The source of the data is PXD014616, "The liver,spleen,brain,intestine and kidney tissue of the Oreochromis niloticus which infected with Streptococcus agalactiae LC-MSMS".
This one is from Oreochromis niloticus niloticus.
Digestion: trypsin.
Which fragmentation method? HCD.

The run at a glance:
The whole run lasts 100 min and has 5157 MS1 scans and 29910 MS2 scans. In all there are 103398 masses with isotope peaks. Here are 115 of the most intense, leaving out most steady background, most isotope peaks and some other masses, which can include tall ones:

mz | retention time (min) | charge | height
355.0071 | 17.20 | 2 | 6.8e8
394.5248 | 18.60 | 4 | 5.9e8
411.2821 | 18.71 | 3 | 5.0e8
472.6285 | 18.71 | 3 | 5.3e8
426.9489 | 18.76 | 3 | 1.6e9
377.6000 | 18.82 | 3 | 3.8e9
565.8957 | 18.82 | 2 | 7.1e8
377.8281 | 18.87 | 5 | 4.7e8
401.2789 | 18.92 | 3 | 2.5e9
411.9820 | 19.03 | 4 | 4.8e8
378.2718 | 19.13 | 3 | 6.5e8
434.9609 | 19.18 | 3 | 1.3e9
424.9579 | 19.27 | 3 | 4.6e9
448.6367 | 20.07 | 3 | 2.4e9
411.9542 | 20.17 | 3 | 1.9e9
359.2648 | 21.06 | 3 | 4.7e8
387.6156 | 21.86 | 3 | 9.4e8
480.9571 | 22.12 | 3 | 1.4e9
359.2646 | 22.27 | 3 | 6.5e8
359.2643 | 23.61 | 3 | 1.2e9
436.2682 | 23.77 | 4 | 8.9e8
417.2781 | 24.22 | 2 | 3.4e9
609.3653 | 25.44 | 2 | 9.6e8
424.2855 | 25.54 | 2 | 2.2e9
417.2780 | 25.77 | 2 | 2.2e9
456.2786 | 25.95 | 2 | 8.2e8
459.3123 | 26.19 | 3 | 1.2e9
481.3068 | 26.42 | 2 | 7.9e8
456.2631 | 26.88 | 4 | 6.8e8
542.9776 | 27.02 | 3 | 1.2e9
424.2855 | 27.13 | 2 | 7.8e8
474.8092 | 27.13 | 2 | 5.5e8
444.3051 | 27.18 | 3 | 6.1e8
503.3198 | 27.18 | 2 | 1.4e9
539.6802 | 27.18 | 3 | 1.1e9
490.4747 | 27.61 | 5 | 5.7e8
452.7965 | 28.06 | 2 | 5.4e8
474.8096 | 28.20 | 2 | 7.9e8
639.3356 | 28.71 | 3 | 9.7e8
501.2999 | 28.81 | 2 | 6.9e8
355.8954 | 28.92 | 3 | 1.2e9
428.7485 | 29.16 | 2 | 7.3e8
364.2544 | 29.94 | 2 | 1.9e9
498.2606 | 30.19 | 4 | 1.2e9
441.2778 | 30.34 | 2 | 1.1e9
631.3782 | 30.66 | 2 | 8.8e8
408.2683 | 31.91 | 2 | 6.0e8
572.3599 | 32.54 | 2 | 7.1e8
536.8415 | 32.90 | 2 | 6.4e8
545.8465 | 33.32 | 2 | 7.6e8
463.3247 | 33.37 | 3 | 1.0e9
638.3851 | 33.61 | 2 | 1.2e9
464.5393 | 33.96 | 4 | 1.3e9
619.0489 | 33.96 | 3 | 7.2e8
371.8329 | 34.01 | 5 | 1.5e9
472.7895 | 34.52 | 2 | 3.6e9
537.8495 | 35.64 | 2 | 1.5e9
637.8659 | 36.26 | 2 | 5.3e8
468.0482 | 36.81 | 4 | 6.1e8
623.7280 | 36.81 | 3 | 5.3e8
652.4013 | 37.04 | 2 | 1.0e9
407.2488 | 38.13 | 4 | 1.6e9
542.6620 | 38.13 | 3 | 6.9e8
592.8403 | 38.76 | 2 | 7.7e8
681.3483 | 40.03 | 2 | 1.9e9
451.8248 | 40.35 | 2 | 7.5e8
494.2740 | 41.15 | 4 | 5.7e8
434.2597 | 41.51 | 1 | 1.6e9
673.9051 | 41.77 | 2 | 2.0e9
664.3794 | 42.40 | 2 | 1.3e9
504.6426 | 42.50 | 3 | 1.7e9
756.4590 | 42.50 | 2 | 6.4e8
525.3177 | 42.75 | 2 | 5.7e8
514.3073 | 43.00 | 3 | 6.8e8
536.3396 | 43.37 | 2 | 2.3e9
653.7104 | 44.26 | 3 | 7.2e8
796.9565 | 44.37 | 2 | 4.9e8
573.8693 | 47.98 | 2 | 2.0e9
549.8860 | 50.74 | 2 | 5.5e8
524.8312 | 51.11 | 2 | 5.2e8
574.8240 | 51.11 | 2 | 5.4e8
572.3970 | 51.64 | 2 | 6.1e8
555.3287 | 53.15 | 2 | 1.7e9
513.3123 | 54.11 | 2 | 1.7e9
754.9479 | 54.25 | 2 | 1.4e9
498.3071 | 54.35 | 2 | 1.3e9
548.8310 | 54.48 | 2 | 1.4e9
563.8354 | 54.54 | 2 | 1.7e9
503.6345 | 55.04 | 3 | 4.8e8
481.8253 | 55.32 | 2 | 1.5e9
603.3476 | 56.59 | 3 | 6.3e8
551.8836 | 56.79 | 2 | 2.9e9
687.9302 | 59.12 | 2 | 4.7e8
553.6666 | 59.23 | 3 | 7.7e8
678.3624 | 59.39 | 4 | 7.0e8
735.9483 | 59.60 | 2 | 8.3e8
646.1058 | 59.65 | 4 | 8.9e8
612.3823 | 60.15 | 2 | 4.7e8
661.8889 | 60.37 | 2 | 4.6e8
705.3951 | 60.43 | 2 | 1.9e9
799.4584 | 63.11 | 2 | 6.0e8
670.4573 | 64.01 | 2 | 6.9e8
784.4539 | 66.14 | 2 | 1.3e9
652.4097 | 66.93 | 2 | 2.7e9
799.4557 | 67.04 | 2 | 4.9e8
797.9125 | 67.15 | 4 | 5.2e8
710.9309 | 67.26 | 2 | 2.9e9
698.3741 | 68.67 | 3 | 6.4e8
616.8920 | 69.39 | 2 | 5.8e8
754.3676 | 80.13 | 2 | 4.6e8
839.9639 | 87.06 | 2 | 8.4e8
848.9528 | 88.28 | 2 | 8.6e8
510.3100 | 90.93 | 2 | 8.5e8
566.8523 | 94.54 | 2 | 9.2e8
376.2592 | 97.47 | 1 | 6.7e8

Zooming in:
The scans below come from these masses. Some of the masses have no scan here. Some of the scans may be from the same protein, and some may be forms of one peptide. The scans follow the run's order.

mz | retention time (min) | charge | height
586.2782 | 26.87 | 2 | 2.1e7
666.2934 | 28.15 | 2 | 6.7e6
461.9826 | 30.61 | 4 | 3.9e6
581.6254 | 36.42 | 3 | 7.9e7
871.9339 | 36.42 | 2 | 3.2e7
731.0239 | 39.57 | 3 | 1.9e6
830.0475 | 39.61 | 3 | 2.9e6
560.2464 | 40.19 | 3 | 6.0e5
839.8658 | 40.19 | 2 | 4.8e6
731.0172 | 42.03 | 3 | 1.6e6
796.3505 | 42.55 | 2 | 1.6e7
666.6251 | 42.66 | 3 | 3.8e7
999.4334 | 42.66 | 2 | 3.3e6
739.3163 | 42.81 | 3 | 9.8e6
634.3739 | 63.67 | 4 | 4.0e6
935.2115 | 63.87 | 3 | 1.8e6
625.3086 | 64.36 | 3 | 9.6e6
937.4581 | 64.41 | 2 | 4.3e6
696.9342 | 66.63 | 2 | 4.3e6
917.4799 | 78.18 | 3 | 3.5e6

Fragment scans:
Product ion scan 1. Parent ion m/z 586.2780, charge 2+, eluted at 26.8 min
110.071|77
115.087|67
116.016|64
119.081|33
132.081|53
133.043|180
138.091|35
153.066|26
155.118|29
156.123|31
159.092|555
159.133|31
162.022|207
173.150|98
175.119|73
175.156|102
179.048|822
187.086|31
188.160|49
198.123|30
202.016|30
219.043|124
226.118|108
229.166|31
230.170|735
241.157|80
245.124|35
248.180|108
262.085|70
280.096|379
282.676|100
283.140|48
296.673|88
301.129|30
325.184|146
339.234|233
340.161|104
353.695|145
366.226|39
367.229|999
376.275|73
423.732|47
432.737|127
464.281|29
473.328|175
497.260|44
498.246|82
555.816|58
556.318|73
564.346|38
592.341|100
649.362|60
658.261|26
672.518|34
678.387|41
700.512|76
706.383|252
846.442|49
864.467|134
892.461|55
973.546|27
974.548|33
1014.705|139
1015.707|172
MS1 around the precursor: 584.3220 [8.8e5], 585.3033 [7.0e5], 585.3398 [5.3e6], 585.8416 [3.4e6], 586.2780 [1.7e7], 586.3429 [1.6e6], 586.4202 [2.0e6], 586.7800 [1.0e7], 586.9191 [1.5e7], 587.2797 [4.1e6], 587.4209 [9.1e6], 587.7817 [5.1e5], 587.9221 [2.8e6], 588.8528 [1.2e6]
Interpretation: [TMT6plex]-HPQGGWTC[Carbamidomethyl]
Est. probability: 0.99
Other contenders: n/a
Explained peaks:
* 110.071 = immonium H
* 133.043 = immonium C(cam)
* 159.092 = immonium W
* 179.048 = y1
* 198.123 = int PQ-CO
* 226.118 = int PQ
* 230.170 = whole tag
* 262.085 = y2-H2O
* 280.096 = y2
* 283.140 = int PQG
* 301.129 = int GGW
* 325.184 = b4^2+
* 339.234 = a1
* 340.161 = int PQGG
* 353.695 = b5^2+
* 367.229 = b1
* 464.281 = b2
* 497.260 = b7^2+
* 564.346 = a3
* 592.341 = b3
* 649.362 = b4
* 678.387 = a5
* 706.383 = b5
* 864.467 = a6
* 892.461 = b6

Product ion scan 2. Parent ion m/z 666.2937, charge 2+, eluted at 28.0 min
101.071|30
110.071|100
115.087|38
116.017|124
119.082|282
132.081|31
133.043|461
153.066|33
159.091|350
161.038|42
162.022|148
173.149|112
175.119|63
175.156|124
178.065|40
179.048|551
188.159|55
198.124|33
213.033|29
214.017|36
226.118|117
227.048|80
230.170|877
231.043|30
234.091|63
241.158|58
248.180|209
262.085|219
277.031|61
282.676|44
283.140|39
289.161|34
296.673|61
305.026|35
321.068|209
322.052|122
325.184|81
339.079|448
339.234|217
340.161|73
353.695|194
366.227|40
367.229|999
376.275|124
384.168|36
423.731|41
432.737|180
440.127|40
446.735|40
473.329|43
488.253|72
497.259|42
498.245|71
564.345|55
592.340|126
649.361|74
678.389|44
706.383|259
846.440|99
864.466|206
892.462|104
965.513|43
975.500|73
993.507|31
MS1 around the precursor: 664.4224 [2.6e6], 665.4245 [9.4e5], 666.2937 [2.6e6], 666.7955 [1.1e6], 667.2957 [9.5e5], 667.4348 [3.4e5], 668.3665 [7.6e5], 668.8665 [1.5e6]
Compared with scan 1, this peptide measures about 160.03 Da heavier. Recurring here: scan 1's b3, b4, b4^2+, b5, b5^2+, b6, b7^2+ and y1. Shifted by that mass: that scan's y2 to 440.127 (y3 here).
Interpretation: [TMT6plex]-HPQGGWTC[Carbamidomethyl]C[Carbamidomethyl]
Est. probability: 0.99
Other contenders: n/a
Explained peaks:
* 101.071 = immonium Q
* 110.071 = immonium H
* 133.043 = immonium C(cam)
* 159.091 = immonium W
* 161.038 = y1-H2O
* 179.048 = y1
* 198.124 = int PQ-CO
* 226.118 = int PQ
* 230.170 = whole tag
* 234.091 = int TC[Carbamidomethyl]-CO
* 262.085 = int TC[Carbamidomethyl]
* 283.140 = int PQG
* 321.068 = y2-H2O
* 325.184 = b4^2+
* 339.079 = y2
* 339.234 = a1
* 340.161 = int PQGG
* 353.695 = b5^2+
* 367.229 = b1
* 440.127 = y3
* 446.735 = b6^2+
* 488.253 = b7-H2O^2+
* 497.259 = b7^2+
* 564.345 = a3
* 592.340 = b3
* 649.361 = b4
* 678.389 = a5
* 706.383 = b5
* 864.466 = a6
* 892.462 = b6
* 965.513 = a7
* 975.500 = b7-H2O
* 993.507 = b7

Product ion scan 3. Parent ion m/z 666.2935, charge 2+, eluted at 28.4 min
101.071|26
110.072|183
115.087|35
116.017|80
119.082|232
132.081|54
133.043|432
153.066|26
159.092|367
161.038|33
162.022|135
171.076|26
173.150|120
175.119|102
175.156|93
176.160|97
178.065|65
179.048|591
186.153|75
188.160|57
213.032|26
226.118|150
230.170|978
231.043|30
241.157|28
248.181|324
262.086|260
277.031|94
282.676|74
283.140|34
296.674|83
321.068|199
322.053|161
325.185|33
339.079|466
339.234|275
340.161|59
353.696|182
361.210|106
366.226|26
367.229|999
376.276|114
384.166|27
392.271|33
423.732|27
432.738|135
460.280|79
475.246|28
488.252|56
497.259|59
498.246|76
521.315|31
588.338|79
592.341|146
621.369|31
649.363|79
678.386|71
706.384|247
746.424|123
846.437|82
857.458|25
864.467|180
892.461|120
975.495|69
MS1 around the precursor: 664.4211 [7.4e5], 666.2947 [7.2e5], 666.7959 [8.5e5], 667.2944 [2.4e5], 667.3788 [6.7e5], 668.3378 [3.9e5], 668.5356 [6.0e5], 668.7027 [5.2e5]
Same precursor as scan 2 and at about the same time. The peaks in common include scan 2's b4, b4^2+, b5, b5^2+, b6, b7^2+, y1 and y2.
Interpretation: [TMT6plex]-HPQGGWTC[Carbamidomethyl]C[Carbamidomethyl]
Est. probability: 0.99
Other contenders: n/a
Explained peaks:
* 101.071 = immonium Q
* 110.072 = immonium H
* 133.043 = immonium C(cam)
* 159.092 = immonium W
* 161.038 = y1-H2O
* 179.048 = y1
* 226.118 = int PQ
* 230.170 = whole tag
* 262.086 = int TC[Carbamidomethyl]
* 283.140 = int PQG
* 321.068 = y2-H2O
* 325.185 = b4^2+
* 339.079 = y2
* 339.234 = a1
* 340.161 = int PQGG
* 353.696 = b5^2+
* 367.229 = b1
* 488.252 = b7-H2O^2+
* 497.259 = b7^2+
* 592.341 = b3
* 621.369 = a4
* 649.363 = b4
* 678.386 = a5
* 706.384 = b5
* 864.467 = a6
* 892.461 = b6
* 975.495 = b7-H2O

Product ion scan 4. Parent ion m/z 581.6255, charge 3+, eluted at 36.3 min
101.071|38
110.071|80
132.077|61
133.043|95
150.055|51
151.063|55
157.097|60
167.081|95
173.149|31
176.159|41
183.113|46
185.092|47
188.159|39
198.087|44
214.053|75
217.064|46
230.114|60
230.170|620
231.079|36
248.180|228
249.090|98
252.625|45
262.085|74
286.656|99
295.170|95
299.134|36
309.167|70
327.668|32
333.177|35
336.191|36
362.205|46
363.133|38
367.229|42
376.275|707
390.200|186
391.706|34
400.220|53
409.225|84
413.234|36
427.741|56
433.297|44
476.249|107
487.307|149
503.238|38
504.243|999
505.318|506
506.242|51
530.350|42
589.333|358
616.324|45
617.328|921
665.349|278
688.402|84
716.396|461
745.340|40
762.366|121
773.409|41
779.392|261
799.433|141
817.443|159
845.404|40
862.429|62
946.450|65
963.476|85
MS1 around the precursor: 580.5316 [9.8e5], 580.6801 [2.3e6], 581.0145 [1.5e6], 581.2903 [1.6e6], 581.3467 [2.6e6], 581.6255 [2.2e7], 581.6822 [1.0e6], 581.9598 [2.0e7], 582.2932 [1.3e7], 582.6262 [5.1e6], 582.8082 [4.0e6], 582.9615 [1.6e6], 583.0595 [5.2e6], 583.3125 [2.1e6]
Interpretation: [TMT6plex]-C[Carbamidomethyl]NLVTM[Oxidation]NC[Carbamidomethyl]EK[TMT6plex]
Est. probability: 0.99
Other contenders: n/a
Explained peaks:
* 133.043 = immonium C(cam)
* 230.170 = whole tag
* 231.079 = int TM[Oxidation]-H2O
* 249.090 = int TM[Oxidation]
* 262.085 = int M[Oxidation]N
* 333.177 = y3^2+
* 362.205 = a1
* 363.133 = int TM[Oxidation]N
* 376.275 = y1
* 390.200 = b1
* 476.249 = a2
* 487.307 = y2-H2O
* 504.243 = b2
* 505.318 = y2
* 589.333 = a3
* 617.328 = b3
* 665.349 = y3
* 688.402 = a4
* 716.396 = b4
* 762.366 = y4-NH3
* 779.392 = y4
* 799.433 = b5-H2O
* 817.443 = b5
* 862.429 = y5-CH4SO
* 963.476 = y6-CH4SO

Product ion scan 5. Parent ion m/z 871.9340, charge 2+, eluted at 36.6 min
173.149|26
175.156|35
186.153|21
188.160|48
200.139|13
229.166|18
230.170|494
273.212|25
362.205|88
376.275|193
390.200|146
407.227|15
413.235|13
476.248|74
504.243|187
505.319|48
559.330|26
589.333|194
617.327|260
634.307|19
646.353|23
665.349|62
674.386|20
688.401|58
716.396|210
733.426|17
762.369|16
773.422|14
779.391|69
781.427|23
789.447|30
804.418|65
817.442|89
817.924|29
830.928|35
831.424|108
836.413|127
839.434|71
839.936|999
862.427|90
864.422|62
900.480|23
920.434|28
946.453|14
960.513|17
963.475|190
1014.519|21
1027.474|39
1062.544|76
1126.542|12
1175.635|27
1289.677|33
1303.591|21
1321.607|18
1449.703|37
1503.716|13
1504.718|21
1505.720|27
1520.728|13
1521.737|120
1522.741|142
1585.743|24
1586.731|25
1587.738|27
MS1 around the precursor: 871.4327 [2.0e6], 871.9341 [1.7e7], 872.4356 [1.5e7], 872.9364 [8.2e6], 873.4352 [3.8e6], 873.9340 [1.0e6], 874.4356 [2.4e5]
Same neutral mass as scan 4, at another charge and at about the same time. Shared peaks include that scan's b2, b3, b4, b5, y1, y2, y3 and y4.
Interpretation: [TMT6plex]-C[Carbamidomethyl]NLVTM[Oxidation]NC[Carbamidomethyl]EK[TMT6plex]
Est. probability: 0.99
Other contenders: n/a
Explained peaks:
* 230.170 = whole tag
* 362.205 = a1
* 376.275 = y1
* 390.200 = b1
* 476.248 = a2
* 504.243 = b2
* 505.319 = y2
* 589.333 = a3
* 617.327 = b3
* 665.349 = y3
* 688.401 = a4
* 716.396 = b4
* 762.369 = y4-NH3
* 779.391 = y4
* 789.447 = a5
* 817.442 = b5
* 839.936 = prec-CH4SO^2+
* 862.427 = y5-CH4SO
* 900.480 = b6-CH4SO
* 963.475 = y6-CH4SO
* 1014.519 = b7-CH4SO
* 1027.474 = y6
* 1062.544 = y7-CH4SO
* 1126.542 = y7
* 1175.635 = y8-CH4SO
* 1289.677 = y9-CH4SO
* 1303.591 = b9-CH4SO

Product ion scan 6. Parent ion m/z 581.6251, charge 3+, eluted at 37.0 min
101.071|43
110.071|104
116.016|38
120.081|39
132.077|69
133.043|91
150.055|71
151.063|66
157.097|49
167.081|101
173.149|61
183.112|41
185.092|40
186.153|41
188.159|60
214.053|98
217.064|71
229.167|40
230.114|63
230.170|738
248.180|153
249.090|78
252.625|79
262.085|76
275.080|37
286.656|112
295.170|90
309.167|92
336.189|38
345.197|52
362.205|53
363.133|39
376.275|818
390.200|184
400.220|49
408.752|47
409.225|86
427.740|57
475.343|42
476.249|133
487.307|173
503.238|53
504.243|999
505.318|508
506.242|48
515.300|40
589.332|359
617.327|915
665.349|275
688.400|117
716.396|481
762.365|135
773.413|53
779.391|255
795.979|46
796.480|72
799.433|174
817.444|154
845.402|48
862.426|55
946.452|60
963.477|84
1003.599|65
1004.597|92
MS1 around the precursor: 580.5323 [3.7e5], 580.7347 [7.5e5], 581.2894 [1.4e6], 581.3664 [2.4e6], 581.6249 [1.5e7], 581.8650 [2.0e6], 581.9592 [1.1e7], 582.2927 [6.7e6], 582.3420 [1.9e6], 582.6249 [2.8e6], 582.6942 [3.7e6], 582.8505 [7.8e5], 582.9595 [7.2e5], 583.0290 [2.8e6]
The same neutral mass as scan 5, at another charge and at about the same time. Recurring here: that scan's b2, b3, b4, b5, y1, y2, y3 and y4.
Interpretation: [TMT6plex]-C[Carbamidomethyl]NLVTM[Oxidation]NC[Carbamidomethyl]EK[TMT6plex]
Est. probability: 0.99
Other contenders: n/a
Explained peaks:
* 133.043 = immonium C(cam)
* 230.170 = whole tag
* 249.090 = int TM[Oxidation]
* 262.085 = int M[Oxidation]N
* 275.080 = int NC[Carbamidomethyl]
* 362.205 = a1
* 363.133 = int TM[Oxidation]N
* 376.275 = y1
* 390.200 = b1
* 476.249 = a2
* 487.307 = y2-H2O
* 504.243 = b2
* 505.318 = y2
* 589.332 = a3
* 617.327 = b3
* 665.349 = y3
* 688.400 = a4
* 716.396 = b4
* 762.365 = y4-NH3
* 779.391 = y4
* 799.433 = b5-H2O
* 817.444 = b5
* 862.426 = y5-CH4SO
* 963.477 = y6-CH4SO

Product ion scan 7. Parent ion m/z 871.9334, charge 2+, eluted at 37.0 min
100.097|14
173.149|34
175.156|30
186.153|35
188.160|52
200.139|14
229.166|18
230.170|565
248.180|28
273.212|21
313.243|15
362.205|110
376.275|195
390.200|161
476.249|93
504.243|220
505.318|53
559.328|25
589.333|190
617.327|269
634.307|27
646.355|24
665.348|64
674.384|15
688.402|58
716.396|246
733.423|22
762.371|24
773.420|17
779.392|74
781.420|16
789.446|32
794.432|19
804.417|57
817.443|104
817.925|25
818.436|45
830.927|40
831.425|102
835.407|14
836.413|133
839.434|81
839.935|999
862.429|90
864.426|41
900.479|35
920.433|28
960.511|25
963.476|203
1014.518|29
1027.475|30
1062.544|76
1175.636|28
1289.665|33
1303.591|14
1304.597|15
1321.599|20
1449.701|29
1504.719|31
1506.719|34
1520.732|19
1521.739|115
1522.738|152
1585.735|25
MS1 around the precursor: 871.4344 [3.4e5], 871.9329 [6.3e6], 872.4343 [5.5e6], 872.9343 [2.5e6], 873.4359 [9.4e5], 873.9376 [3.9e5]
Same precursor as scan 5 and at about the same time. Recurring here: that scan's b3, b4, b5, y1, y2, y3, y4 and y6.
Interpretation: [TMT6plex]-C[Carbamidomethyl]NLVTM[Oxidation]NC[Carbamidomethyl]EK[TMT6plex]
Est. probability: 0.99
Other contenders: n/a
Explained peaks:
* 230.170 = whole tag
* 362.205 = a1
* 376.275 = y1
* 390.200 = b1
* 476.249 = a2
* 504.243 = b2
* 505.318 = y2
* 589.333 = a3
* 617.327 = b3
* 665.348 = y3
* 688.402 = a4
* 716.396 = b4
* 762.371 = y4-NH3
* 779.392 = y4
* 789.446 = a5
* 817.443 = b5
* 839.935 = prec-CH4SO^2+
* 862.429 = y5-CH4SO
* 900.479 = b6-CH4SO
* 963.476 = y6-CH4SO
* 1014.518 = b7-CH4SO
* 1027.475 = y6
* 1062.544 = y7-CH4SO
* 1175.636 = y8-CH4SO
* 1289.665 = y9-CH4SO
* 1303.591 = b9-CH4SO
* 1304.597 = b9-CH4SO isotope

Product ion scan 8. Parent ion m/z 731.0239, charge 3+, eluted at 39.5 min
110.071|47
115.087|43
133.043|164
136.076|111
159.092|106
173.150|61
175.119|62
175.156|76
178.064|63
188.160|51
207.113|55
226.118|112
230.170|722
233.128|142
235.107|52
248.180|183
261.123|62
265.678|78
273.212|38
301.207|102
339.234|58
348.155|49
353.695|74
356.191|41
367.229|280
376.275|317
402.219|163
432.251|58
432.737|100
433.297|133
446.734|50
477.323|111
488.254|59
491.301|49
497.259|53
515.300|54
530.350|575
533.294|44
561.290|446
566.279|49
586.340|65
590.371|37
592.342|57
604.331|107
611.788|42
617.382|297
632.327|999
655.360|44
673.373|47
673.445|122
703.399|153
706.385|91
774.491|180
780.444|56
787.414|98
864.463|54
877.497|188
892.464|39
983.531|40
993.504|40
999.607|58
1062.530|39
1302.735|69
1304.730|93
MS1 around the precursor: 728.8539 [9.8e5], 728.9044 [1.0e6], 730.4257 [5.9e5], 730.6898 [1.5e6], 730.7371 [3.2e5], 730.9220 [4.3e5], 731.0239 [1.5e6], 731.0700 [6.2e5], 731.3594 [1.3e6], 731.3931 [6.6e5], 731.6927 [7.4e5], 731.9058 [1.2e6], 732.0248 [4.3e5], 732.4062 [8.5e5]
Interpretation: [TMT6plex]-HPQGGWTC[Carbamidomethyl]C[Carbamidomethyl]PYSPGK[TMT6plex] picked at isotope +1
Est. probability: 0.99
Other contenders: n/a
Explained peaks:
* 110.071 = immonium H
* 133.043 = immonium C(cam)
* 136.076 = immonium Y
* 159.092 = immonium W
* 226.118 = int PQ
* 230.170 = whole tag
* 233.128 = int PY-CO
* 261.123 = int PY
* 265.678 = y3^2+
* 339.234 = a1
* 348.155 = int PYS
* 353.695 = b5^2+
* 367.229 = b1
* 376.275 = y1
* 433.297 = y2
* 446.734 = b6^2+
* 488.254 = b7-H2O^2+
* 497.259 = b7^2+
* 530.350 = y3
* 592.342 = b3
* 617.382 = y4
* 706.385 = b5
* 780.444 = y5
* 864.463 = a6
* 877.497 = y6
* 892.464 = b6
* 993.504 = b7

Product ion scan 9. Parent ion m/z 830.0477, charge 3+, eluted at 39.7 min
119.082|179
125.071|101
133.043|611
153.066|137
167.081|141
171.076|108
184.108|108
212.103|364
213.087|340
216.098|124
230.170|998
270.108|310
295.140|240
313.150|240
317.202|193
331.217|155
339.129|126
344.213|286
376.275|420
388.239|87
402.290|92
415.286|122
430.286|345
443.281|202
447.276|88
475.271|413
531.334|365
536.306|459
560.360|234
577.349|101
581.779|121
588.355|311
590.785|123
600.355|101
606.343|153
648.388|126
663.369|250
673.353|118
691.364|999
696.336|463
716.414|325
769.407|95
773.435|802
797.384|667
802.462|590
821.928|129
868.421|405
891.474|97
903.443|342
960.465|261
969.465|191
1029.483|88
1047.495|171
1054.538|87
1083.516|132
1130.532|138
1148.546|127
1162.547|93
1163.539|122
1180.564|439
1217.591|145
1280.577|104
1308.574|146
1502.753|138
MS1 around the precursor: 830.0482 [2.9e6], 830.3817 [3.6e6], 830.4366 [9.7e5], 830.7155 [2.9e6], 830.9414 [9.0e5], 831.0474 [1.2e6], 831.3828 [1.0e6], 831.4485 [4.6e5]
Interpretation: [TMT6plex]-SITC[Carbamidomethyl]PDGSTC[Carbamidomethyl]PNTATC[Carbamidomethyl]C[Carbamidomethyl]K[TMT6plex]
Est. probability: 0.99
Other contenders: n/a
Explained peaks:
* 133.043 = immonium C(cam)
* 184.108 = int PN-CO
* 212.103 = int PN
* 213.087 = int PD
* 216.098 = int NT
* 230.170 = whole tag
* 270.108 = int PDG
* 295.140 = int PNT-H2O
* 313.150 = int PNT
* 317.202 = b1
* 376.275 = y1
* 402.290 = a2
* 430.286 = b2
* 531.334 = b3
* 536.306 = y2
* 581.779 = y8-H2O^2+
* 590.785 = y8^2+
* 663.369 = a4
* 673.353 = b4-H2O
* 691.364 = b4
* 696.336 = y3
* 797.384 = y4
* 868.421 = y5
* 903.443 = b6
* 960.465 = b7
* 969.465 = y6
* 1029.483 = b8-H2O
* 1047.495 = b8
* 1083.516 = y7
* 1130.532 = b9-H2O
* 1148.546 = b9
* 1162.547 = y8-H2O
* 1163.539 = y8-NH3
* 1180.564 = y8
* 1280.577 = a10
* 1308.574 = b10

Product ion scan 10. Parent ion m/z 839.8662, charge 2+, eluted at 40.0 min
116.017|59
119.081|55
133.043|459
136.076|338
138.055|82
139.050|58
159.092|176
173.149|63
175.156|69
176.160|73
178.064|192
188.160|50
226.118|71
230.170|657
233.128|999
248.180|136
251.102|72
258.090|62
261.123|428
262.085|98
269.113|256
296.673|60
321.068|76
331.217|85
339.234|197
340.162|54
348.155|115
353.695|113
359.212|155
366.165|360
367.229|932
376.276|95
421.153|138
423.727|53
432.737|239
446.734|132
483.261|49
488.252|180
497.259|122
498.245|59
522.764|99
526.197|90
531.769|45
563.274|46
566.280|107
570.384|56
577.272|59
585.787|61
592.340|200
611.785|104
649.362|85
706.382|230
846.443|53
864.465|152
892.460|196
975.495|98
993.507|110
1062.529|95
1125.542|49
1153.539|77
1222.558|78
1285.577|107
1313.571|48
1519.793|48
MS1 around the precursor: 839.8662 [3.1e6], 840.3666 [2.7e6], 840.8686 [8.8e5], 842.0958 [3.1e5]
Against scan 2, this peptide measures about 347.15 Da heavier. The peaks in common include that scan's b1, b3, b4, b5, b6, b6^2+, b7 and b7^2+. Moved by the same mass: scan 2's y1 to 526.197 (y4 here).
Interpretation: [TMT6plex]-HPQGGWTC[Carbamidomethyl]C[Carbamidomethyl]PYS
Est. probability: 0.99
Other contenders: n/a
Explained peaks:
* 133.043 = immonium C(cam)
* 136.076 = immonium Y
* 159.092 = immonium W
* 226.118 = int PQ
* 230.170 = whole tag
* 233.128 = int PY-CO
* 251.102 = y2-H2O
* 258.090 = int C[Carbamidomethyl]P
* 261.123 = int PY
* 262.085 = int TC[Carbamidomethyl]
* 269.113 = y2
* 321.068 = int C[Carbamidomethyl]C[Carbamidomethyl]
* 339.234 = a1
* 340.162 = int PQGG
* 348.155 = y3-H2O
* 366.165 = y3
* 367.229 = b1
* 421.153 = int C[Carbamidomethyl]PY
* 446.734 = b6^2+
* 488.252 = b7-H2O^2+
* 497.259 = b7^2+
* 526.197 = y4
* 577.272 = b8^2+
* 592.340 = b3
* 649.362 = b4
* 706.382 = b5
* 864.465 = a6
* 892.460 = b6
* 975.495 = b7-H2O
* 993.507 = b7
* 1125.542 = a8
* 1153.539 = b8
* 1285.577 = a9
* 1313.571 = b9

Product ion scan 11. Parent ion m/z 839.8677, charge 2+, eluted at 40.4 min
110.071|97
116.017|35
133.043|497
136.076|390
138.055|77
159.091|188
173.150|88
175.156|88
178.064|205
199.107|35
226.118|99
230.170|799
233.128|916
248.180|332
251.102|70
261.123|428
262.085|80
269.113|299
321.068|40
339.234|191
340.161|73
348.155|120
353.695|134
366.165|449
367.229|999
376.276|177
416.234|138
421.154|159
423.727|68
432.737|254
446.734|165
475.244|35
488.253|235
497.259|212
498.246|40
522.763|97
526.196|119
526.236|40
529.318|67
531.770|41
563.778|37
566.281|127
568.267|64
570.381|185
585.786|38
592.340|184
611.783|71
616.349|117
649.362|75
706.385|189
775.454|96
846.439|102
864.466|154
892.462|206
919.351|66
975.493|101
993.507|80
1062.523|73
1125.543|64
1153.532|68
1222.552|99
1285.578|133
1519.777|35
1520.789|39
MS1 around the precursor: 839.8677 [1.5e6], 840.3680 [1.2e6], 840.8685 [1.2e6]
Same precursor as scan 10 and at about the same time. Recurring here: scan 10's b6, b6^2+, b7, b7^2+, b8, y2, y3 and y4.
Interpretation: [TMT6plex]-HPQGGWTC[Carbamidomethyl]C[Carbamidomethyl]PYS
Est. probability: 0.99
Other contenders: n/a
Explained peaks:
* 110.071 = immonium H
* 133.043 = immonium C(cam)
* 136.076 = immonium Y
* 159.091 = immonium W
* 226.118 = int PQ
* 230.170 = whole tag
* 233.128 = int PY-CO
* 251.102 = y2-H2O
* 261.123 = int PY
* 262.085 = int TC[Carbamidomethyl]
* 269.113 = y2
* 321.068 = int C[Carbamidomethyl]C[Carbamidomethyl]
* 339.234 = a1
* 340.161 = int PQGG
* 348.155 = y3-H2O
* 366.165 = y3
* 367.229 = b1
* 421.154 = int C[Carbamidomethyl]PY
* 446.734 = b6^2+
* 488.253 = b7-H2O^2+
* 497.259 = b7^2+
* 526.196 = y4
* 526.236 = int PQGGW
* 568.267 = b8-H2O^2+
* 592.340 = b3
* 649.362 = b4
* 706.385 = b5
* 864.466 = a6
* 892.462 = b6
* 975.493 = b7-H2O
* 993.507 = b7
* 1125.543 = a8
* 1153.532 = b8

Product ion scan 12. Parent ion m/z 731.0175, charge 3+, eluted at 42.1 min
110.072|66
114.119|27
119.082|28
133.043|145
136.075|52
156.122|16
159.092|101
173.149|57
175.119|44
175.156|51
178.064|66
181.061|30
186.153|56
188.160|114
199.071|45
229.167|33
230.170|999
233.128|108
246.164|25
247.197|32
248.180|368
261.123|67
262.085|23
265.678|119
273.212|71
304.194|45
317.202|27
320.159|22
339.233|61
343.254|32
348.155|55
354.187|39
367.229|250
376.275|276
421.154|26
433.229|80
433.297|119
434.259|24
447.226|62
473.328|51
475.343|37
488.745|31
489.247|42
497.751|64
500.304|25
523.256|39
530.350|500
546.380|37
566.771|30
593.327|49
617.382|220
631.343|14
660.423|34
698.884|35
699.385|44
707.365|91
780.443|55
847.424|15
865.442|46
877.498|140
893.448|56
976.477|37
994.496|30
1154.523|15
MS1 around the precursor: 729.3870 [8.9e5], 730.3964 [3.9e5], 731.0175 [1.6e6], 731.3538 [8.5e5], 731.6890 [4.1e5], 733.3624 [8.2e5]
Interpretation: [TMT6plex]-HPQ[Deamidated]GGWTC[Carbamidomethyl]C[Carbamidomethyl]PYSPGK[TMT6plex]
Est. probability: 0.98
Other contenders: n/a
Explained peaks:
* 110.072 = immonium H
* 133.043 = immonium C(cam)
* 136.075 = immonium Y
* 159.092 = immonium W
* 230.170 = whole tag
* 233.128 = int PY-CO
* 261.123 = int PY
* 262.085 = int TC[Carbamidomethyl]
* 265.678 = y3^2+
* 339.233 = a1
* 348.155 = int PYS
* 354.187 = b5^2+
* 367.229 = b1
* 376.275 = y1
* 421.154 = int C[Carbamidomethyl]PY
* 433.297 = y2
* 447.226 = b6^2+
* 488.745 = b7-H2O^2+
* 497.751 = b7^2+
* 530.350 = y3
* 593.327 = b3
* 617.382 = y4
* 707.365 = b5
* 780.443 = y5
* 877.498 = y6
* 893.448 = b6
* 976.477 = b7-H2O
* 994.496 = b7
* 1154.523 = b8

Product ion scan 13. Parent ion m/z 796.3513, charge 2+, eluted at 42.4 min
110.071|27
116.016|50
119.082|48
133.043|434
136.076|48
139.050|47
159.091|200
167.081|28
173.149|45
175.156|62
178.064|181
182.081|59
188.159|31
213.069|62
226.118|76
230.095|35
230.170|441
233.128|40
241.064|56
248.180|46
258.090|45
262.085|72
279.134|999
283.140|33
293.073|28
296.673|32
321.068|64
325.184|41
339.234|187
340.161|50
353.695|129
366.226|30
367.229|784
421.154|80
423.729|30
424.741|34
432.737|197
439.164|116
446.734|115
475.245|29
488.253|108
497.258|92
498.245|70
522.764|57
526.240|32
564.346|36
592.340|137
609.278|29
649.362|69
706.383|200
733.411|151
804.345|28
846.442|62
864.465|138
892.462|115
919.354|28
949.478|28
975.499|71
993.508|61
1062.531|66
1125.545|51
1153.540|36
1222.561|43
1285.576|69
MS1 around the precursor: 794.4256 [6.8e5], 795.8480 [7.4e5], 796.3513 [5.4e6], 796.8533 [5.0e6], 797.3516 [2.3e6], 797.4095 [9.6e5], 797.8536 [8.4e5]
Against scan 10, the neutral mass is about 87.03 Da lighter. Shared peaks include that scan's b3, b4, b5, b6, b6^2+, b7, b7^2+ and b8. Shifted by that mass: that scan's y2 to 182.081 (y1 here), y3 to 279.134 (y2 here), y4 to 439.164 (y3 here).
Interpretation: [TMT6plex]-HPQGGWTC[Carbamidomethyl]C[Carbamidomethyl]PY
Est. probability: 0.99
Other contenders: n/a
Explained peaks:
* 110.071 = immonium H
* 133.043 = immonium C(cam)
* 136.076 = immonium Y
* 159.091 = immonium W
* 182.081 = y1
* 226.118 = int PQ
* 230.095 = int C[Carbamidomethyl]P-CO
* 230.170 = whole tag
* 258.090 = int C[Carbamidomethyl]P
* 262.085 = int TC[Carbamidomethyl]
* 279.134 = y2
* 283.140 = int PQG
* 293.073 = int C[Carbamidomethyl]C[Carbamidomethyl]-CO
* 321.068 = int C[Carbamidomethyl]C[Carbamidomethyl]
* 339.234 = a1
* 340.161 = int PQGG
* 353.695 = b5^2+
* 367.229 = b1
* 421.154 = y3-H2O
* 439.164 = y3
* 446.734 = b6^2+
* 488.253 = b7-H2O^2+
* 497.258 = b7^2+
* 526.240 = int PQGGW
* 564.346 = a3
* 592.340 = b3
* 649.362 = b4
* 706.383 = b5
* 864.465 = a6
* 892.462 = b6
* 975.499 = b7-H2O
* 993.508 = b7
* 1125.545 = a8
* 1153.540 = b8

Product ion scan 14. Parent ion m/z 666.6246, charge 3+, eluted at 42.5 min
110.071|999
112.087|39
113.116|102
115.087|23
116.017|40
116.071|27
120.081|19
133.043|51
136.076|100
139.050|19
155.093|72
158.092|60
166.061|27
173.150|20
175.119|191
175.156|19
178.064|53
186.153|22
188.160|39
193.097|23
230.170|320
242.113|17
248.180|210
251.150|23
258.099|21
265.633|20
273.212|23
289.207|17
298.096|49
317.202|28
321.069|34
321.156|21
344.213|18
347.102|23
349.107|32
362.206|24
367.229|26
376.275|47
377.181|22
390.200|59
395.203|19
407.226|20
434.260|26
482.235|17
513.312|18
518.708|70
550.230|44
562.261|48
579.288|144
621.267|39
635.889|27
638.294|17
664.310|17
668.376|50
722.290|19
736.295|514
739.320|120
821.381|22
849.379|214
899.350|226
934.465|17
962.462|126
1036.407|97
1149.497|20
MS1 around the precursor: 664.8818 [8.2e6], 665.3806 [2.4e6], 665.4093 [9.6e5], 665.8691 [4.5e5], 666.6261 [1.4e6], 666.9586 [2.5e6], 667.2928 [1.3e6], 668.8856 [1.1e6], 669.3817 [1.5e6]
Interpretation: [TMT6plex]-C[Carbamidomethyl]C[Carbamidomethyl]ADLLHC[Carbamidomethyl]C[Carbamidomethyl]PSGYR
Est. probability: 0.99
Other contenders: n/a
Explained peaks:
* 110.071 = immonium H
* 112.087 = immonium R-NH3
* 133.043 = immonium C(cam)
* 136.076 = immonium Y
* 158.092 = y1-NH3
* 175.119 = y1
* 230.170 = whole tag
* 242.113 = int PSG
* 251.150 = int LH
* 298.096 = int HC[Carbamidomethyl]
* 321.069 = int C[Carbamidomethyl]C[Carbamidomethyl]
* 321.156 = y2-NH3
* 347.102 = int C[Carbamidomethyl]AD
* 362.206 = a1
* 390.200 = b1
* 395.203 = y3
* 482.235 = y4
* 518.708 = y8^2+
* 550.230 = b2
* 562.261 = y5-NH3
* 579.288 = y5
* 621.267 = b3
* 722.290 = y6-NH3
* 736.295 = b4
* 739.320 = y6
* 821.381 = a5
* 849.379 = b5
* 899.350 = y7
* 934.465 = a6
* 962.462 = b6
* 1036.407 = y8
* 1149.497 = y9

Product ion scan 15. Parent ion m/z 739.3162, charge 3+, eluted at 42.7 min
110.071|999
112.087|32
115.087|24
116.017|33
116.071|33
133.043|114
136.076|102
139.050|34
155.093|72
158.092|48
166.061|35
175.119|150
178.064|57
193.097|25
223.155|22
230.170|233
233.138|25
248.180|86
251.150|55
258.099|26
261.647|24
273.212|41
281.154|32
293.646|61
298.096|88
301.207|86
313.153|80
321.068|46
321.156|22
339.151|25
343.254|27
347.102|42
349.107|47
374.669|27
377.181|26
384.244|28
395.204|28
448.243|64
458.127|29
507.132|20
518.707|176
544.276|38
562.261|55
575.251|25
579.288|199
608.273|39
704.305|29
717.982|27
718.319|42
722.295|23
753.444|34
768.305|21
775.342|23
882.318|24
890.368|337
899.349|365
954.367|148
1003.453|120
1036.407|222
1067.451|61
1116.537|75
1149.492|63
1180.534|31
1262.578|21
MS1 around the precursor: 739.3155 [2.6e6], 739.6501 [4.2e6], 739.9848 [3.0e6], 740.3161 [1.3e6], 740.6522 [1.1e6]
Compared with scan 14, this peptide measures about 218.07 Da heavier. Recurring here: that scan's y1, y3, y5, y7, y8, y8^2+ and y9. Shifted by that mass: that scan's b1 to 608.273 (b3 here), b2 to 768.305 (b4 here), b4 to 954.367 (b6 here), b5 to 1067.451 (b7 here), b6 to 1180.534 (b8 here).
Interpretation: [TMT6plex]-AM[Oxidation]C[Carbamidomethyl]C[Carbamidomethyl]ADLLHC[Carbamidomethyl]C[Carbamidomethyl]PSGYR
Est. probability: 0.99
Other contenders: n/a
Explained peaks:
* 110.071 = immonium H
* 112.087 = immonium R-NH3
* 133.043 = immonium C(cam)
* 136.076 = immonium Y
* 158.092 = y1-NH3
* 175.119 = y1
* 223.155 = int LH-CO
* 230.170 = whole tag
* 251.150 = int LH
* 273.212 = a1
* 298.096 = int HC[Carbamidomethyl]
* 301.207 = b1
* 321.068 = int C[Carbamidomethyl]C[Carbamidomethyl]
* 321.156 = y2-NH3
* 347.102 = int C[Carbamidomethyl]AD
* 384.244 = b2-CH4SO
* 395.204 = y3
* 448.243 = b2
* 458.127 = int HC[Carbamidomethyl]C[Carbamidomethyl]
* 507.132 = int C[Carbamidomethyl]C[Carbamidomethyl]AD
* 518.707 = y8^2+
* 544.276 = b3-CH4SO
* 562.261 = y5-NH3
* 575.251 = y9^2+
* 579.288 = y5
* 608.273 = b3
* 704.305 = b4-CH4SO
* 717.982 = prec-CH4SO^3+
* 718.319 = prec-CH4SO^3+ isotope
* 722.295 = y6-NH3
* 768.305 = b4
* 775.342 = b5-CH4SO
* 882.318 = y7-NH3
* 890.368 = b6-CH4SO
* 899.349 = y7
* 954.367 = b6
* 1003.453 = b7-CH4SO
* 1036.407 = y8
* 1067.451 = b7
* 1116.537 = b8-CH4SO
* 1149.492 = y9
* 1180.534 = b8
* 1262.578 = y10

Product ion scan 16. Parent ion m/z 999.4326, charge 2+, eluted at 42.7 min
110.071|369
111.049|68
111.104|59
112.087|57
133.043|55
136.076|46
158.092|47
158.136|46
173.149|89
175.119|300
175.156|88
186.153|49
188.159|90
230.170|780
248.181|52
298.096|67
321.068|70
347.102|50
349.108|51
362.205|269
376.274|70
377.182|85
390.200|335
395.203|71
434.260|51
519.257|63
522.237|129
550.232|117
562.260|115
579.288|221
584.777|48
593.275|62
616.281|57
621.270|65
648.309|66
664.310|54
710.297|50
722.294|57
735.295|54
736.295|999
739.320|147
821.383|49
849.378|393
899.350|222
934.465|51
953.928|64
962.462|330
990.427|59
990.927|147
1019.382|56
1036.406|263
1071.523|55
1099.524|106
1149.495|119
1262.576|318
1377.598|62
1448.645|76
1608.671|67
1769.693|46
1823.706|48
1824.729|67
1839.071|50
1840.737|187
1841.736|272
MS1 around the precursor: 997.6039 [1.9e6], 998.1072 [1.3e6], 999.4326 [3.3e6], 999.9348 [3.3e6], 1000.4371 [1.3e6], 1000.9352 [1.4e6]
The same neutral mass as scan 14, in a different charge state and at about the same time. The peaks in common include scan 14's b6, y1, y3, y5, y6, y7, y8 and y9.
Interpretation: [TMT6plex]-C[Carbamidomethyl]C[Carbamidomethyl]ADLLHC[Carbamidomethyl]C[Carbamidomethyl]PSGYR
Est. probability: 0.99
Other contenders: n/a
Explained peaks:
* 110.071 = immonium H
* 112.087 = immonium R-NH3
* 133.043 = immonium C(cam)
* 136.076 = immonium Y
* 158.092 = y1-NH3
* 175.119 = y1
* 230.170 = whole tag
* 298.096 = int HC[Carbamidomethyl]
* 321.068 = int C[Carbamidomethyl]C[Carbamidomethyl]
* 347.102 = int C[Carbamidomethyl]AD
* 362.205 = a1
* 390.200 = b1
* 395.203 = y3
* 522.237 = a2
* 550.232 = b2
* 562.260 = y5-NH3
* 579.288 = y5
* 593.275 = a3
* 621.270 = b3
* 710.297 = b9^2+
* 722.294 = y6-NH3
* 736.295 = b4
* 739.320 = y6
* 821.383 = a5
* 849.378 = b5
* 899.350 = y7
* 934.465 = a6
* 962.462 = b6
* 990.427 = prec-H2O^2+
* 990.927 = prec-NH3^2+
* 1019.382 = y8-NH3
* 1036.406 = y8
* 1071.523 = a7
* 1099.524 = b7
* 1149.495 = y9
* 1262.576 = y10
* 1377.598 = y11
* 1448.645 = y12
* 1608.671 = y13

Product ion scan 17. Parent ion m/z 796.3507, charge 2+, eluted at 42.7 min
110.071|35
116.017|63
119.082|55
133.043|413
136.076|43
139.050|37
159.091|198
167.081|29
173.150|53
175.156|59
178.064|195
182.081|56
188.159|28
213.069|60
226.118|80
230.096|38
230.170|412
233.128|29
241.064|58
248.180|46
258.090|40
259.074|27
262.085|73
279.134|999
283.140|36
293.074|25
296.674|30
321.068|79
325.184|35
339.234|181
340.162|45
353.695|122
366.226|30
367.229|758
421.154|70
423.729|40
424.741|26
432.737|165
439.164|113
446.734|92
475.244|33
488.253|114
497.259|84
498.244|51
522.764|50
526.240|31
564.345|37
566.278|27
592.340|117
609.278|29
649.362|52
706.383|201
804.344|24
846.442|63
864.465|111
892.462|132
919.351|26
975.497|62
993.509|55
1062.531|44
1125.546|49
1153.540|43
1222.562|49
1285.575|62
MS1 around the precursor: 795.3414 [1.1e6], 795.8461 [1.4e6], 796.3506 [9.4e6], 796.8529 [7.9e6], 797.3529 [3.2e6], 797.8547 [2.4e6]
Same precursor as scan 13 and at about the same time. Recurring here: scan 13's b6, b6^2+, b7, b7^2+, b8, y1, y2 and y3.
Interpretation: [TMT6plex]-HPQGGWTC[Carbamidomethyl]C[Carbamidomethyl]PY
Est. probability: 0.99
Other contenders: n/a
Explained peaks:
* 110.071 = immonium H
* 133.043 = immonium C(cam)
* 136.076 = immonium Y
* 159.091 = immonium W
* 182.081 = y1
* 226.118 = int PQ
* 230.096 = int C[Carbamidomethyl]P-CO
* 230.170 = whole tag
* 258.090 = int C[Carbamidomethyl]P
* 262.085 = int TC[Carbamidomethyl]
* 279.134 = y2
* 283.140 = int PQG
* 293.074 = int C[Carbamidomethyl]C[Carbamidomethyl]-CO
* 321.068 = int C[Carbamidomethyl]C[Carbamidomethyl]
* 339.234 = a1
* 340.162 = int PQGG
* 353.695 = b5^2+
* 367.229 = b1
* 421.154 = y3-H2O
* 439.164 = y3
* 446.734 = b6^2+
* 488.253 = b7-H2O^2+
* 497.259 = b7^2+
* 526.240 = int PQGGW
* 564.345 = a3
* 592.340 = b3
* 649.362 = b4
* 706.383 = b5
* 864.465 = a6
* 892.462 = b6
* 975.497 = b7-H2O
* 993.509 = b7
* 1125.546 = a8
* 1153.540 = b8

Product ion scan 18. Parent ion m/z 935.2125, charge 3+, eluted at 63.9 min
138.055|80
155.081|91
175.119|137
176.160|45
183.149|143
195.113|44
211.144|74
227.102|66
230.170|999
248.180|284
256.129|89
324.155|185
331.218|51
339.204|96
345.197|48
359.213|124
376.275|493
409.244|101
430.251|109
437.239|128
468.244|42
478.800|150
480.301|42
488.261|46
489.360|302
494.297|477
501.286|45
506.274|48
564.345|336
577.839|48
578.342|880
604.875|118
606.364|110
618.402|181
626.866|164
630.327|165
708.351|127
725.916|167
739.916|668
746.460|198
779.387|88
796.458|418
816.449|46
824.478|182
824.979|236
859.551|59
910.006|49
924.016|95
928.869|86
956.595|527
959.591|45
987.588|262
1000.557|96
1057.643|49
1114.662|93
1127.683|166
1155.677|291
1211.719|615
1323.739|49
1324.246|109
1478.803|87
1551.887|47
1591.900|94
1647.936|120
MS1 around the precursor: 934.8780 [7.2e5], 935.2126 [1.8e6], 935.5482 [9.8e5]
Interpretation: [TMT6plex]-EAAEK[TMT6plex]PAPPELPGTPLQELK[TMT6plex] picked at isotope +1
Est. probability: 0.99
Other contenders: n/a
Explained peaks:
* 155.081 = int PG
* 183.149 = int LP-CO
* 195.113 = int PP
* 211.144 = int LP
* 227.102 = int PE
* 230.170 = whole tag
* 256.129 = int PGT
* 324.155 = int PPE
* 331.218 = a1
* 339.204 = int PLQ
* 359.213 = b1
* 376.275 = y1
* 430.251 = b2
* 437.239 = int PPEL
* 468.244 = int PLQE
* 478.800 = y6^2+
* 489.360 = y2
* 494.297 = b5^2+
* 501.286 = b3
* 578.342 = b7^2+
* 606.364 = y9^2+
* 618.402 = y3
* 626.866 = b8^2+
* 630.327 = b4
* 739.916 = b10^2+
* 746.460 = y4
* 796.458 = b11^2+
* 824.478 = y13^2+
* 824.979 = y13^2+ isotope
* 859.551 = y5
* 924.016 = b14^2+
* 928.869 = prec-H2O^3+
* 956.595 = y6
* 959.591 = a5
* 987.588 = b5
* 1057.643 = y7
* 1114.662 = y8
* 1127.683 = a7
* 1155.677 = b7
* 1211.719 = y9
* 1591.900 = b11
* 1647.936 = y13

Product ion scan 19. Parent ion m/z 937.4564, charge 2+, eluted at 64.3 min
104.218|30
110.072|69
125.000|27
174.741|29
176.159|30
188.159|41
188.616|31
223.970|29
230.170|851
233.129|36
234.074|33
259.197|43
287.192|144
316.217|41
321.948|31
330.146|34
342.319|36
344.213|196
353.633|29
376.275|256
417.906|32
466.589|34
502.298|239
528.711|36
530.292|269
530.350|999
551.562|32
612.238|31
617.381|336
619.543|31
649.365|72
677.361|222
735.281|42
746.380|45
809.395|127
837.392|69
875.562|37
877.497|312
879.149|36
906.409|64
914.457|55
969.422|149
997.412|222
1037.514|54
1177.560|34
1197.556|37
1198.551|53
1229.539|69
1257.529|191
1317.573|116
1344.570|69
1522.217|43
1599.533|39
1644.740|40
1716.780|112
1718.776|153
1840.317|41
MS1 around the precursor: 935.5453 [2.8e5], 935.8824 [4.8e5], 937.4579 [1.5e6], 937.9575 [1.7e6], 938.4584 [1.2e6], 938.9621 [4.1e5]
Interpretation: [TMT6plex]-GGWFC[Carbamidomethyl]C[Carbamidomethyl]PYSPGK[TMT6plex]
Est. probability: 0.99
Other contenders: n/a
Explained peaks:
* 230.170 = whole tag
* 259.197 = a1
* 287.192 = b1
* 316.217 = a2
* 344.213 = b2
* 376.275 = y1
* 502.298 = a3
* 530.292 = b3
* 530.350 = y3
* 617.381 = y4
* 649.365 = a4
* 677.361 = b4
* 809.395 = a5
* 837.392 = b5
* 877.497 = y6
* 1197.556 = y8
* 1198.551 = y8 isotope
* 1229.539 = a8
* 1257.529 = b8
* 1344.570 = b9

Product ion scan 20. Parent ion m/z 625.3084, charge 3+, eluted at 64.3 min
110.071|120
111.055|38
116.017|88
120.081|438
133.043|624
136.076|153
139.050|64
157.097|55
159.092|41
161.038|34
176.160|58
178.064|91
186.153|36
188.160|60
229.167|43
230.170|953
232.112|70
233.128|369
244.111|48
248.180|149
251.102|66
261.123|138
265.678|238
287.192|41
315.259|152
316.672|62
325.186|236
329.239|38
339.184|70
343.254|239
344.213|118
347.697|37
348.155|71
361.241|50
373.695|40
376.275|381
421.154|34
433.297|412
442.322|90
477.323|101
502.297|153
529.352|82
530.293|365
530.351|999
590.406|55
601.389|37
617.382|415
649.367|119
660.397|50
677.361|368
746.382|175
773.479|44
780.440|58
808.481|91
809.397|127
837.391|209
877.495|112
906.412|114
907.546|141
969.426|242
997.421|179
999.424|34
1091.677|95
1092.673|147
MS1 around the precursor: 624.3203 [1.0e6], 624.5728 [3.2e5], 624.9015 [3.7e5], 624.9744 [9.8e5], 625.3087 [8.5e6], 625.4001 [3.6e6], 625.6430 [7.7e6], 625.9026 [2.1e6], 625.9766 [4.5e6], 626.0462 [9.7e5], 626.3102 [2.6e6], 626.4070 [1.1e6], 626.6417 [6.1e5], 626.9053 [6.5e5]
The same neutral mass as scan 19, in a different charge state and at about the same time. Recurring here: scan 19's b2, b3, b4, b5, y1, y3, y4 and y6.
Interpretation: [TMT6plex]-GGWFC[Carbamidomethyl]C[Carbamidomethyl]PYSPGK[TMT6plex]
Est. probability: 0.99
Other contenders: n/a
Explained peaks:
* 120.081 = immonium F
* 133.043 = immonium C(cam)
* 136.076 = immonium Y
* 159.092 = immonium W
* 230.170 = whole tag
* 233.128 = int PY-CO
* 251.102 = int YS
* 261.123 = int PY
* 265.678 = y3^2+
* 287.192 = b1
* 344.213 = b2
* 348.155 = int PYS
* 376.275 = y1
* 421.154 = int C[Carbamidomethyl]PY
* 433.297 = y2
* 502.297 = a3
* 530.293 = b3
* 530.351 = y3
* 617.382 = y4
* 649.367 = a4
* 677.361 = b4
* 780.440 = y5
* 809.397 = a5
* 837.391 = b5
* 877.495 = y6
* 969.426 = a6
* 997.421 = b6

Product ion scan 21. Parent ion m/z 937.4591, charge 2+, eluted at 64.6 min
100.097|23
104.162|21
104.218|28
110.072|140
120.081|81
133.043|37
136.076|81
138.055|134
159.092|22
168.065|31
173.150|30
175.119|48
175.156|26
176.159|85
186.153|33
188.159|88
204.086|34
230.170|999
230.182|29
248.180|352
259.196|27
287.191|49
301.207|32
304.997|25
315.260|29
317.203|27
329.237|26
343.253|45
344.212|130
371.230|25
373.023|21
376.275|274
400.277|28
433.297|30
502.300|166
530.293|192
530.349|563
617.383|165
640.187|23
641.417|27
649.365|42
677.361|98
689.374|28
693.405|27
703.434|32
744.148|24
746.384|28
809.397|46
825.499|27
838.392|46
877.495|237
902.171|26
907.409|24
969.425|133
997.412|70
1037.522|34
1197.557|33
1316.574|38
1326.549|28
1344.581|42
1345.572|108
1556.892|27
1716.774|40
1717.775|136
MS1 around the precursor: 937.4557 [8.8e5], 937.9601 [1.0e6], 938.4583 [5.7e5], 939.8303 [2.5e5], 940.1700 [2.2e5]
Same neutral mass as scan 20, in a different charge state and at about the same time. The peaks in common include that scan's b3, b4, b6, y1, y2, y3, y4 and y6.
Interpretation: [TMT6plex]-GGWFC[Carbamidomethyl]C[Carbamidomethyl]PYSPGK[TMT6plex]
Est. probability: 0.99
Other contenders: n/a
Explained peaks:
* 120.081 = immonium F
* 133.043 = immonium C(cam)
* 136.076 = immonium Y
* 159.092 = immonium W
* 230.170 = whole tag
* 259.196 = a1
* 287.191 = b1
* 344.212 = b2
* 376.275 = y1
* 433.297 = y2
* 502.300 = a3
* 530.293 = b3
* 530.349 = y3
* 617.383 = y4
* 649.365 = a4
* 677.361 = b4
* 877.495 = y6
* 969.425 = a6
* 997.412 = b6
* 1037.522 = y7
* 1197.557 = y8
* 1316.574 = a9
* 1326.549 = b9-H2O
* 1344.581 = b9

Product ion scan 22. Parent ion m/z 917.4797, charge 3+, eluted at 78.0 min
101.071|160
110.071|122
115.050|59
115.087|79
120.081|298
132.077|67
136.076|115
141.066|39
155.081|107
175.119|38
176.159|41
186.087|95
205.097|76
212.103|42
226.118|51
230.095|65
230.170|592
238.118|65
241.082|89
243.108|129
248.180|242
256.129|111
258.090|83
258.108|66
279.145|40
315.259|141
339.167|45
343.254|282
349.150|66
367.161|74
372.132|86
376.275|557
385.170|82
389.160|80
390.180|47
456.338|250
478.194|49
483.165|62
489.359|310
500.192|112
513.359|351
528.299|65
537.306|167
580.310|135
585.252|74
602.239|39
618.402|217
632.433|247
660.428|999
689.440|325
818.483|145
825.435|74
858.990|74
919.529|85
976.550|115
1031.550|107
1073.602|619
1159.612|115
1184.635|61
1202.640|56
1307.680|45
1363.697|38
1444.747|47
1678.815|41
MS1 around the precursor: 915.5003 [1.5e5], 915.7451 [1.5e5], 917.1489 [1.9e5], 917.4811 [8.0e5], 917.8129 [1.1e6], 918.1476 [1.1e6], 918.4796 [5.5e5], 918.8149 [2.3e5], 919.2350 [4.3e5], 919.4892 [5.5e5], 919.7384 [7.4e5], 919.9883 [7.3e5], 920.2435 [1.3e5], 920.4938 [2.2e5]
Interpretation: [TMT6plex]-ILGFPC[Carbamidomethyl]NQFGGQEPGTEAEIK[TMT6plex]
Est. probability: 0.99
Other contenders: n/a
Explained peaks:
* 101.071 = immonium Q
* 115.050 = int GG
* 120.081 = immonium F
* 155.081 = int PG
* 186.087 = int GQ
* 205.097 = int GF
* 230.095 = int PC[Carbamidomethyl]-CO
* 230.170 = whole tag
* 238.118 = int PGT-H2O
* 243.108 = int NQ
* 256.129 = int PGT
* 258.090 = int PC[Carbamidomethyl]
* 258.108 = int QE
* 315.259 = a1
* 343.254 = b1
* 372.132 = int PC[Carbamidomethyl]N
* 376.275 = y1
* 385.170 = int EPGT
* 390.180 = int NQF
* 456.338 = b2
* 489.359 = y2
* 500.192 = int PC[Carbamidomethyl]NQ
* 513.359 = b3
* 528.299 = y8-H2O^2+
* 537.306 = y8^2+
* 585.252 = int PGTEAE
* 618.402 = y3
* 632.433 = a4
* 660.428 = b4
* 689.440 = y4
* 818.483 = y5
* 919.529 = y6
* 976.550 = y7
* 1031.550 = b7
* 1073.602 = y8
* 1159.612 = b8
* 1184.635 = y9-H2O
* 1202.640 = y9
* 1363.697 = b10
* 1444.747 = y12

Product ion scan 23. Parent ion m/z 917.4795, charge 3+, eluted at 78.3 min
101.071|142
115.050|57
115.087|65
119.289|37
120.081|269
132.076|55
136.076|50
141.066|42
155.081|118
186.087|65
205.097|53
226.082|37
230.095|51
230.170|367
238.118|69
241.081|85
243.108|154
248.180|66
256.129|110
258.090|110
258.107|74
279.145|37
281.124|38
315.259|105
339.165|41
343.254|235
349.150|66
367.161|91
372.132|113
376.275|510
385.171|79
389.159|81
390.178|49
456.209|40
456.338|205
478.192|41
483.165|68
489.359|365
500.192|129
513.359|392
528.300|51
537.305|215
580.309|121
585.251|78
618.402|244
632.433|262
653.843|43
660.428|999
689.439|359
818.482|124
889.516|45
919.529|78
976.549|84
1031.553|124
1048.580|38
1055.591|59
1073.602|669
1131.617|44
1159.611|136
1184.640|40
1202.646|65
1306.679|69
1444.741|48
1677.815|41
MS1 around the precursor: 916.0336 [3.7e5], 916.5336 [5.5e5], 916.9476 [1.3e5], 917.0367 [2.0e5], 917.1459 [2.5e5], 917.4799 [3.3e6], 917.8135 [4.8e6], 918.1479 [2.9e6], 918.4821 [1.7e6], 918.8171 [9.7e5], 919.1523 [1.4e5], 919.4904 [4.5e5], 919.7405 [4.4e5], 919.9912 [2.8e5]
The same precursor as scan 22 and at about the same time. The peaks in common include scan 22's y4, y5, y6, y7, y8, y8^2+, y9 and y12.
Interpretation: [TMT6plex]-ILGFPC[Carbamidomethyl]NQFGGQEPGTEAEIK[TMT6plex]
Est. probability: 0.99
Other contenders: n/a
Explained peaks:
* 101.071 = immonium Q
* 115.050 = int GG
* 120.081 = immonium F
* 155.081 = int PG
* 186.087 = int GQ
* 205.097 = int GF
* 230.095 = int PC[Carbamidomethyl]-CO
* 230.170 = whole tag
* 238.118 = int PGT-H2O
* 243.108 = int NQ
* 256.129 = int PGT
* 258.090 = int PC[Carbamidomethyl]
* 258.107 = int QE
* 315.259 = a1
* 343.254 = b1
* 372.132 = int PC[Carbamidomethyl]N
* 376.275 = y1
* 385.171 = int EPGT
* 390.178 = int NQF
* 456.209 = int PGTEA
* 456.338 = b2
* 489.359 = y2
* 500.192 = int PC[Carbamidomethyl]NQ
* 513.359 = b3
* 528.300 = y8-H2O^2+
* 537.305 = y8^2+
* 585.251 = int PGTEAE
* 618.402 = y3
* 632.433 = a4
* 660.428 = b4
* 689.439 = y4
* 818.482 = y5
* 919.529 = y6
* 976.549 = y7
* 1031.553 = b7
* 1055.591 = y8-H2O
* 1073.602 = y8
* 1131.617 = a8
* 1159.611 = b8
* 1184.640 = y9-H2O
* 1202.646 = y9
* 1306.679 = b9
* 1444.741 = y12
* 1677.815 = b13

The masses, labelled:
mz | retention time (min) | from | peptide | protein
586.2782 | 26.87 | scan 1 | [TMT6plex]-HPQGGWTC[Carbamidomethyl] | Progranulin (C7E2T9)
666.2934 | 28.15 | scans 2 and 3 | [TMT6plex]-HPQGGWTC[Carbamidomethyl]C[Carbamidomethyl] | Progranulin (C7E2T9)
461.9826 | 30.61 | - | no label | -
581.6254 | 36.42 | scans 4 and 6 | [TMT6plex]-C[Carbamidomethyl]NLVTM[Oxidation]NC[Carbamidomethyl]EK[TMT6plex] | Progranulin (C7E2T9)
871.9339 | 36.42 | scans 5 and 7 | [TMT6plex]-C[Carbamidomethyl]NLVTM[Oxidation]NC[Carbamidomethyl]EK[TMT6plex] | Progranulin (C7E2T9)
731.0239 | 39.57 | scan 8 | [TMT6plex]-HPQGGWTC[Carbamidomethyl]C[Carbamidomethyl]PYSPGK[TMT6plex] picked at isotope +1 | Progranulin (C7E2T9)
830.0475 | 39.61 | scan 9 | [TMT6plex]-SITC[Carbamidomethyl]PDGSTC[Carbamidomethyl]PNTATC[Carbamidomethyl]C[Carbamidomethyl]K[TMT6plex] | a variant or close relative of Progranulin (C7E2T9)
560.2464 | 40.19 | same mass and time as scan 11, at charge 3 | [TMT6plex]-HPQGGWTC[Carbamidomethyl]C[Carbamidomethyl]PYS | Progranulin (C7E2T9)
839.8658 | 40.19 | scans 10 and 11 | [TMT6plex]-HPQGGWTC[Carbamidomethyl]C[Carbamidomethyl]PYS | Progranulin (C7E2T9)
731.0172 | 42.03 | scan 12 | [TMT6plex]-HPQ[Deamidated]GGWTC[Carbamidomethyl]C[Carbamidomethyl]PYSPGK[TMT6plex] | Progranulin (C7E2T9)
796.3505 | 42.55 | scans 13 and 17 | [TMT6plex]-HPQGGWTC[Carbamidomethyl]C[Carbamidomethyl]PY | Progranulin (C7E2T9)
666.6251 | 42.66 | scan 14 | [TMT6plex]-C[Carbamidomethyl]C[Carbamidomethyl]ADLLHC[Carbamidomethyl]C[Carbamidomethyl]PSGYR | Progranulin (C7E2T9)
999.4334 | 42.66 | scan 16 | [TMT6plex]-C[Carbamidomethyl]C[Carbamidomethyl]ADLLHC[Carbamidomethyl]C[Carbamidomethyl]PSGYR | Progranulin (C7E2T9)
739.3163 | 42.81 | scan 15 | [TMT6plex]-AM[Oxidation]C[Carbamidomethyl]C[Carbamidomethyl]ADLLHC[Carbamidomethyl]C[Carbamidomethyl]PSGYR | Progranulin (C7E2T9)
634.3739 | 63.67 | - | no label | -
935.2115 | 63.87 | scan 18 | [TMT6plex]-EAAEK[TMT6plex]PAPPELPGTPLQELK[TMT6plex] picked at isotope +1 | Progranulin (C7E2T9)
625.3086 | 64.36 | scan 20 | [TMT6plex]-GGWFC[Carbamidomethyl]C[Carbamidomethyl]PYSPGK[TMT6plex] | a variant or close relative of Progranulin (C7E2T9)
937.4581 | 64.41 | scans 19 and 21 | [TMT6plex]-GGWFC[Carbamidomethyl]C[Carbamidomethyl]PYSPGK[TMT6plex] | a variant or close relative of Progranulin (C7E2T9)
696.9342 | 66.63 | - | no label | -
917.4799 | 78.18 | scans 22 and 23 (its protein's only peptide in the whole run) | [TMT6plex]-ILGFPC[Carbamidomethyl]NQFGGQEPGTEAEIK[TMT6plex] | GPX4 (rests on one peptide)

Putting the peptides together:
- Scans 1, 2, 3, 4, 5, 6, 7, 8, 9, 10, 11, 12, 13, 14, 15, 16, 17, 18, 19, 20 and 21: 11 peptides of Progranulin (LOC109196647, C7E2T9) or of its close relatives.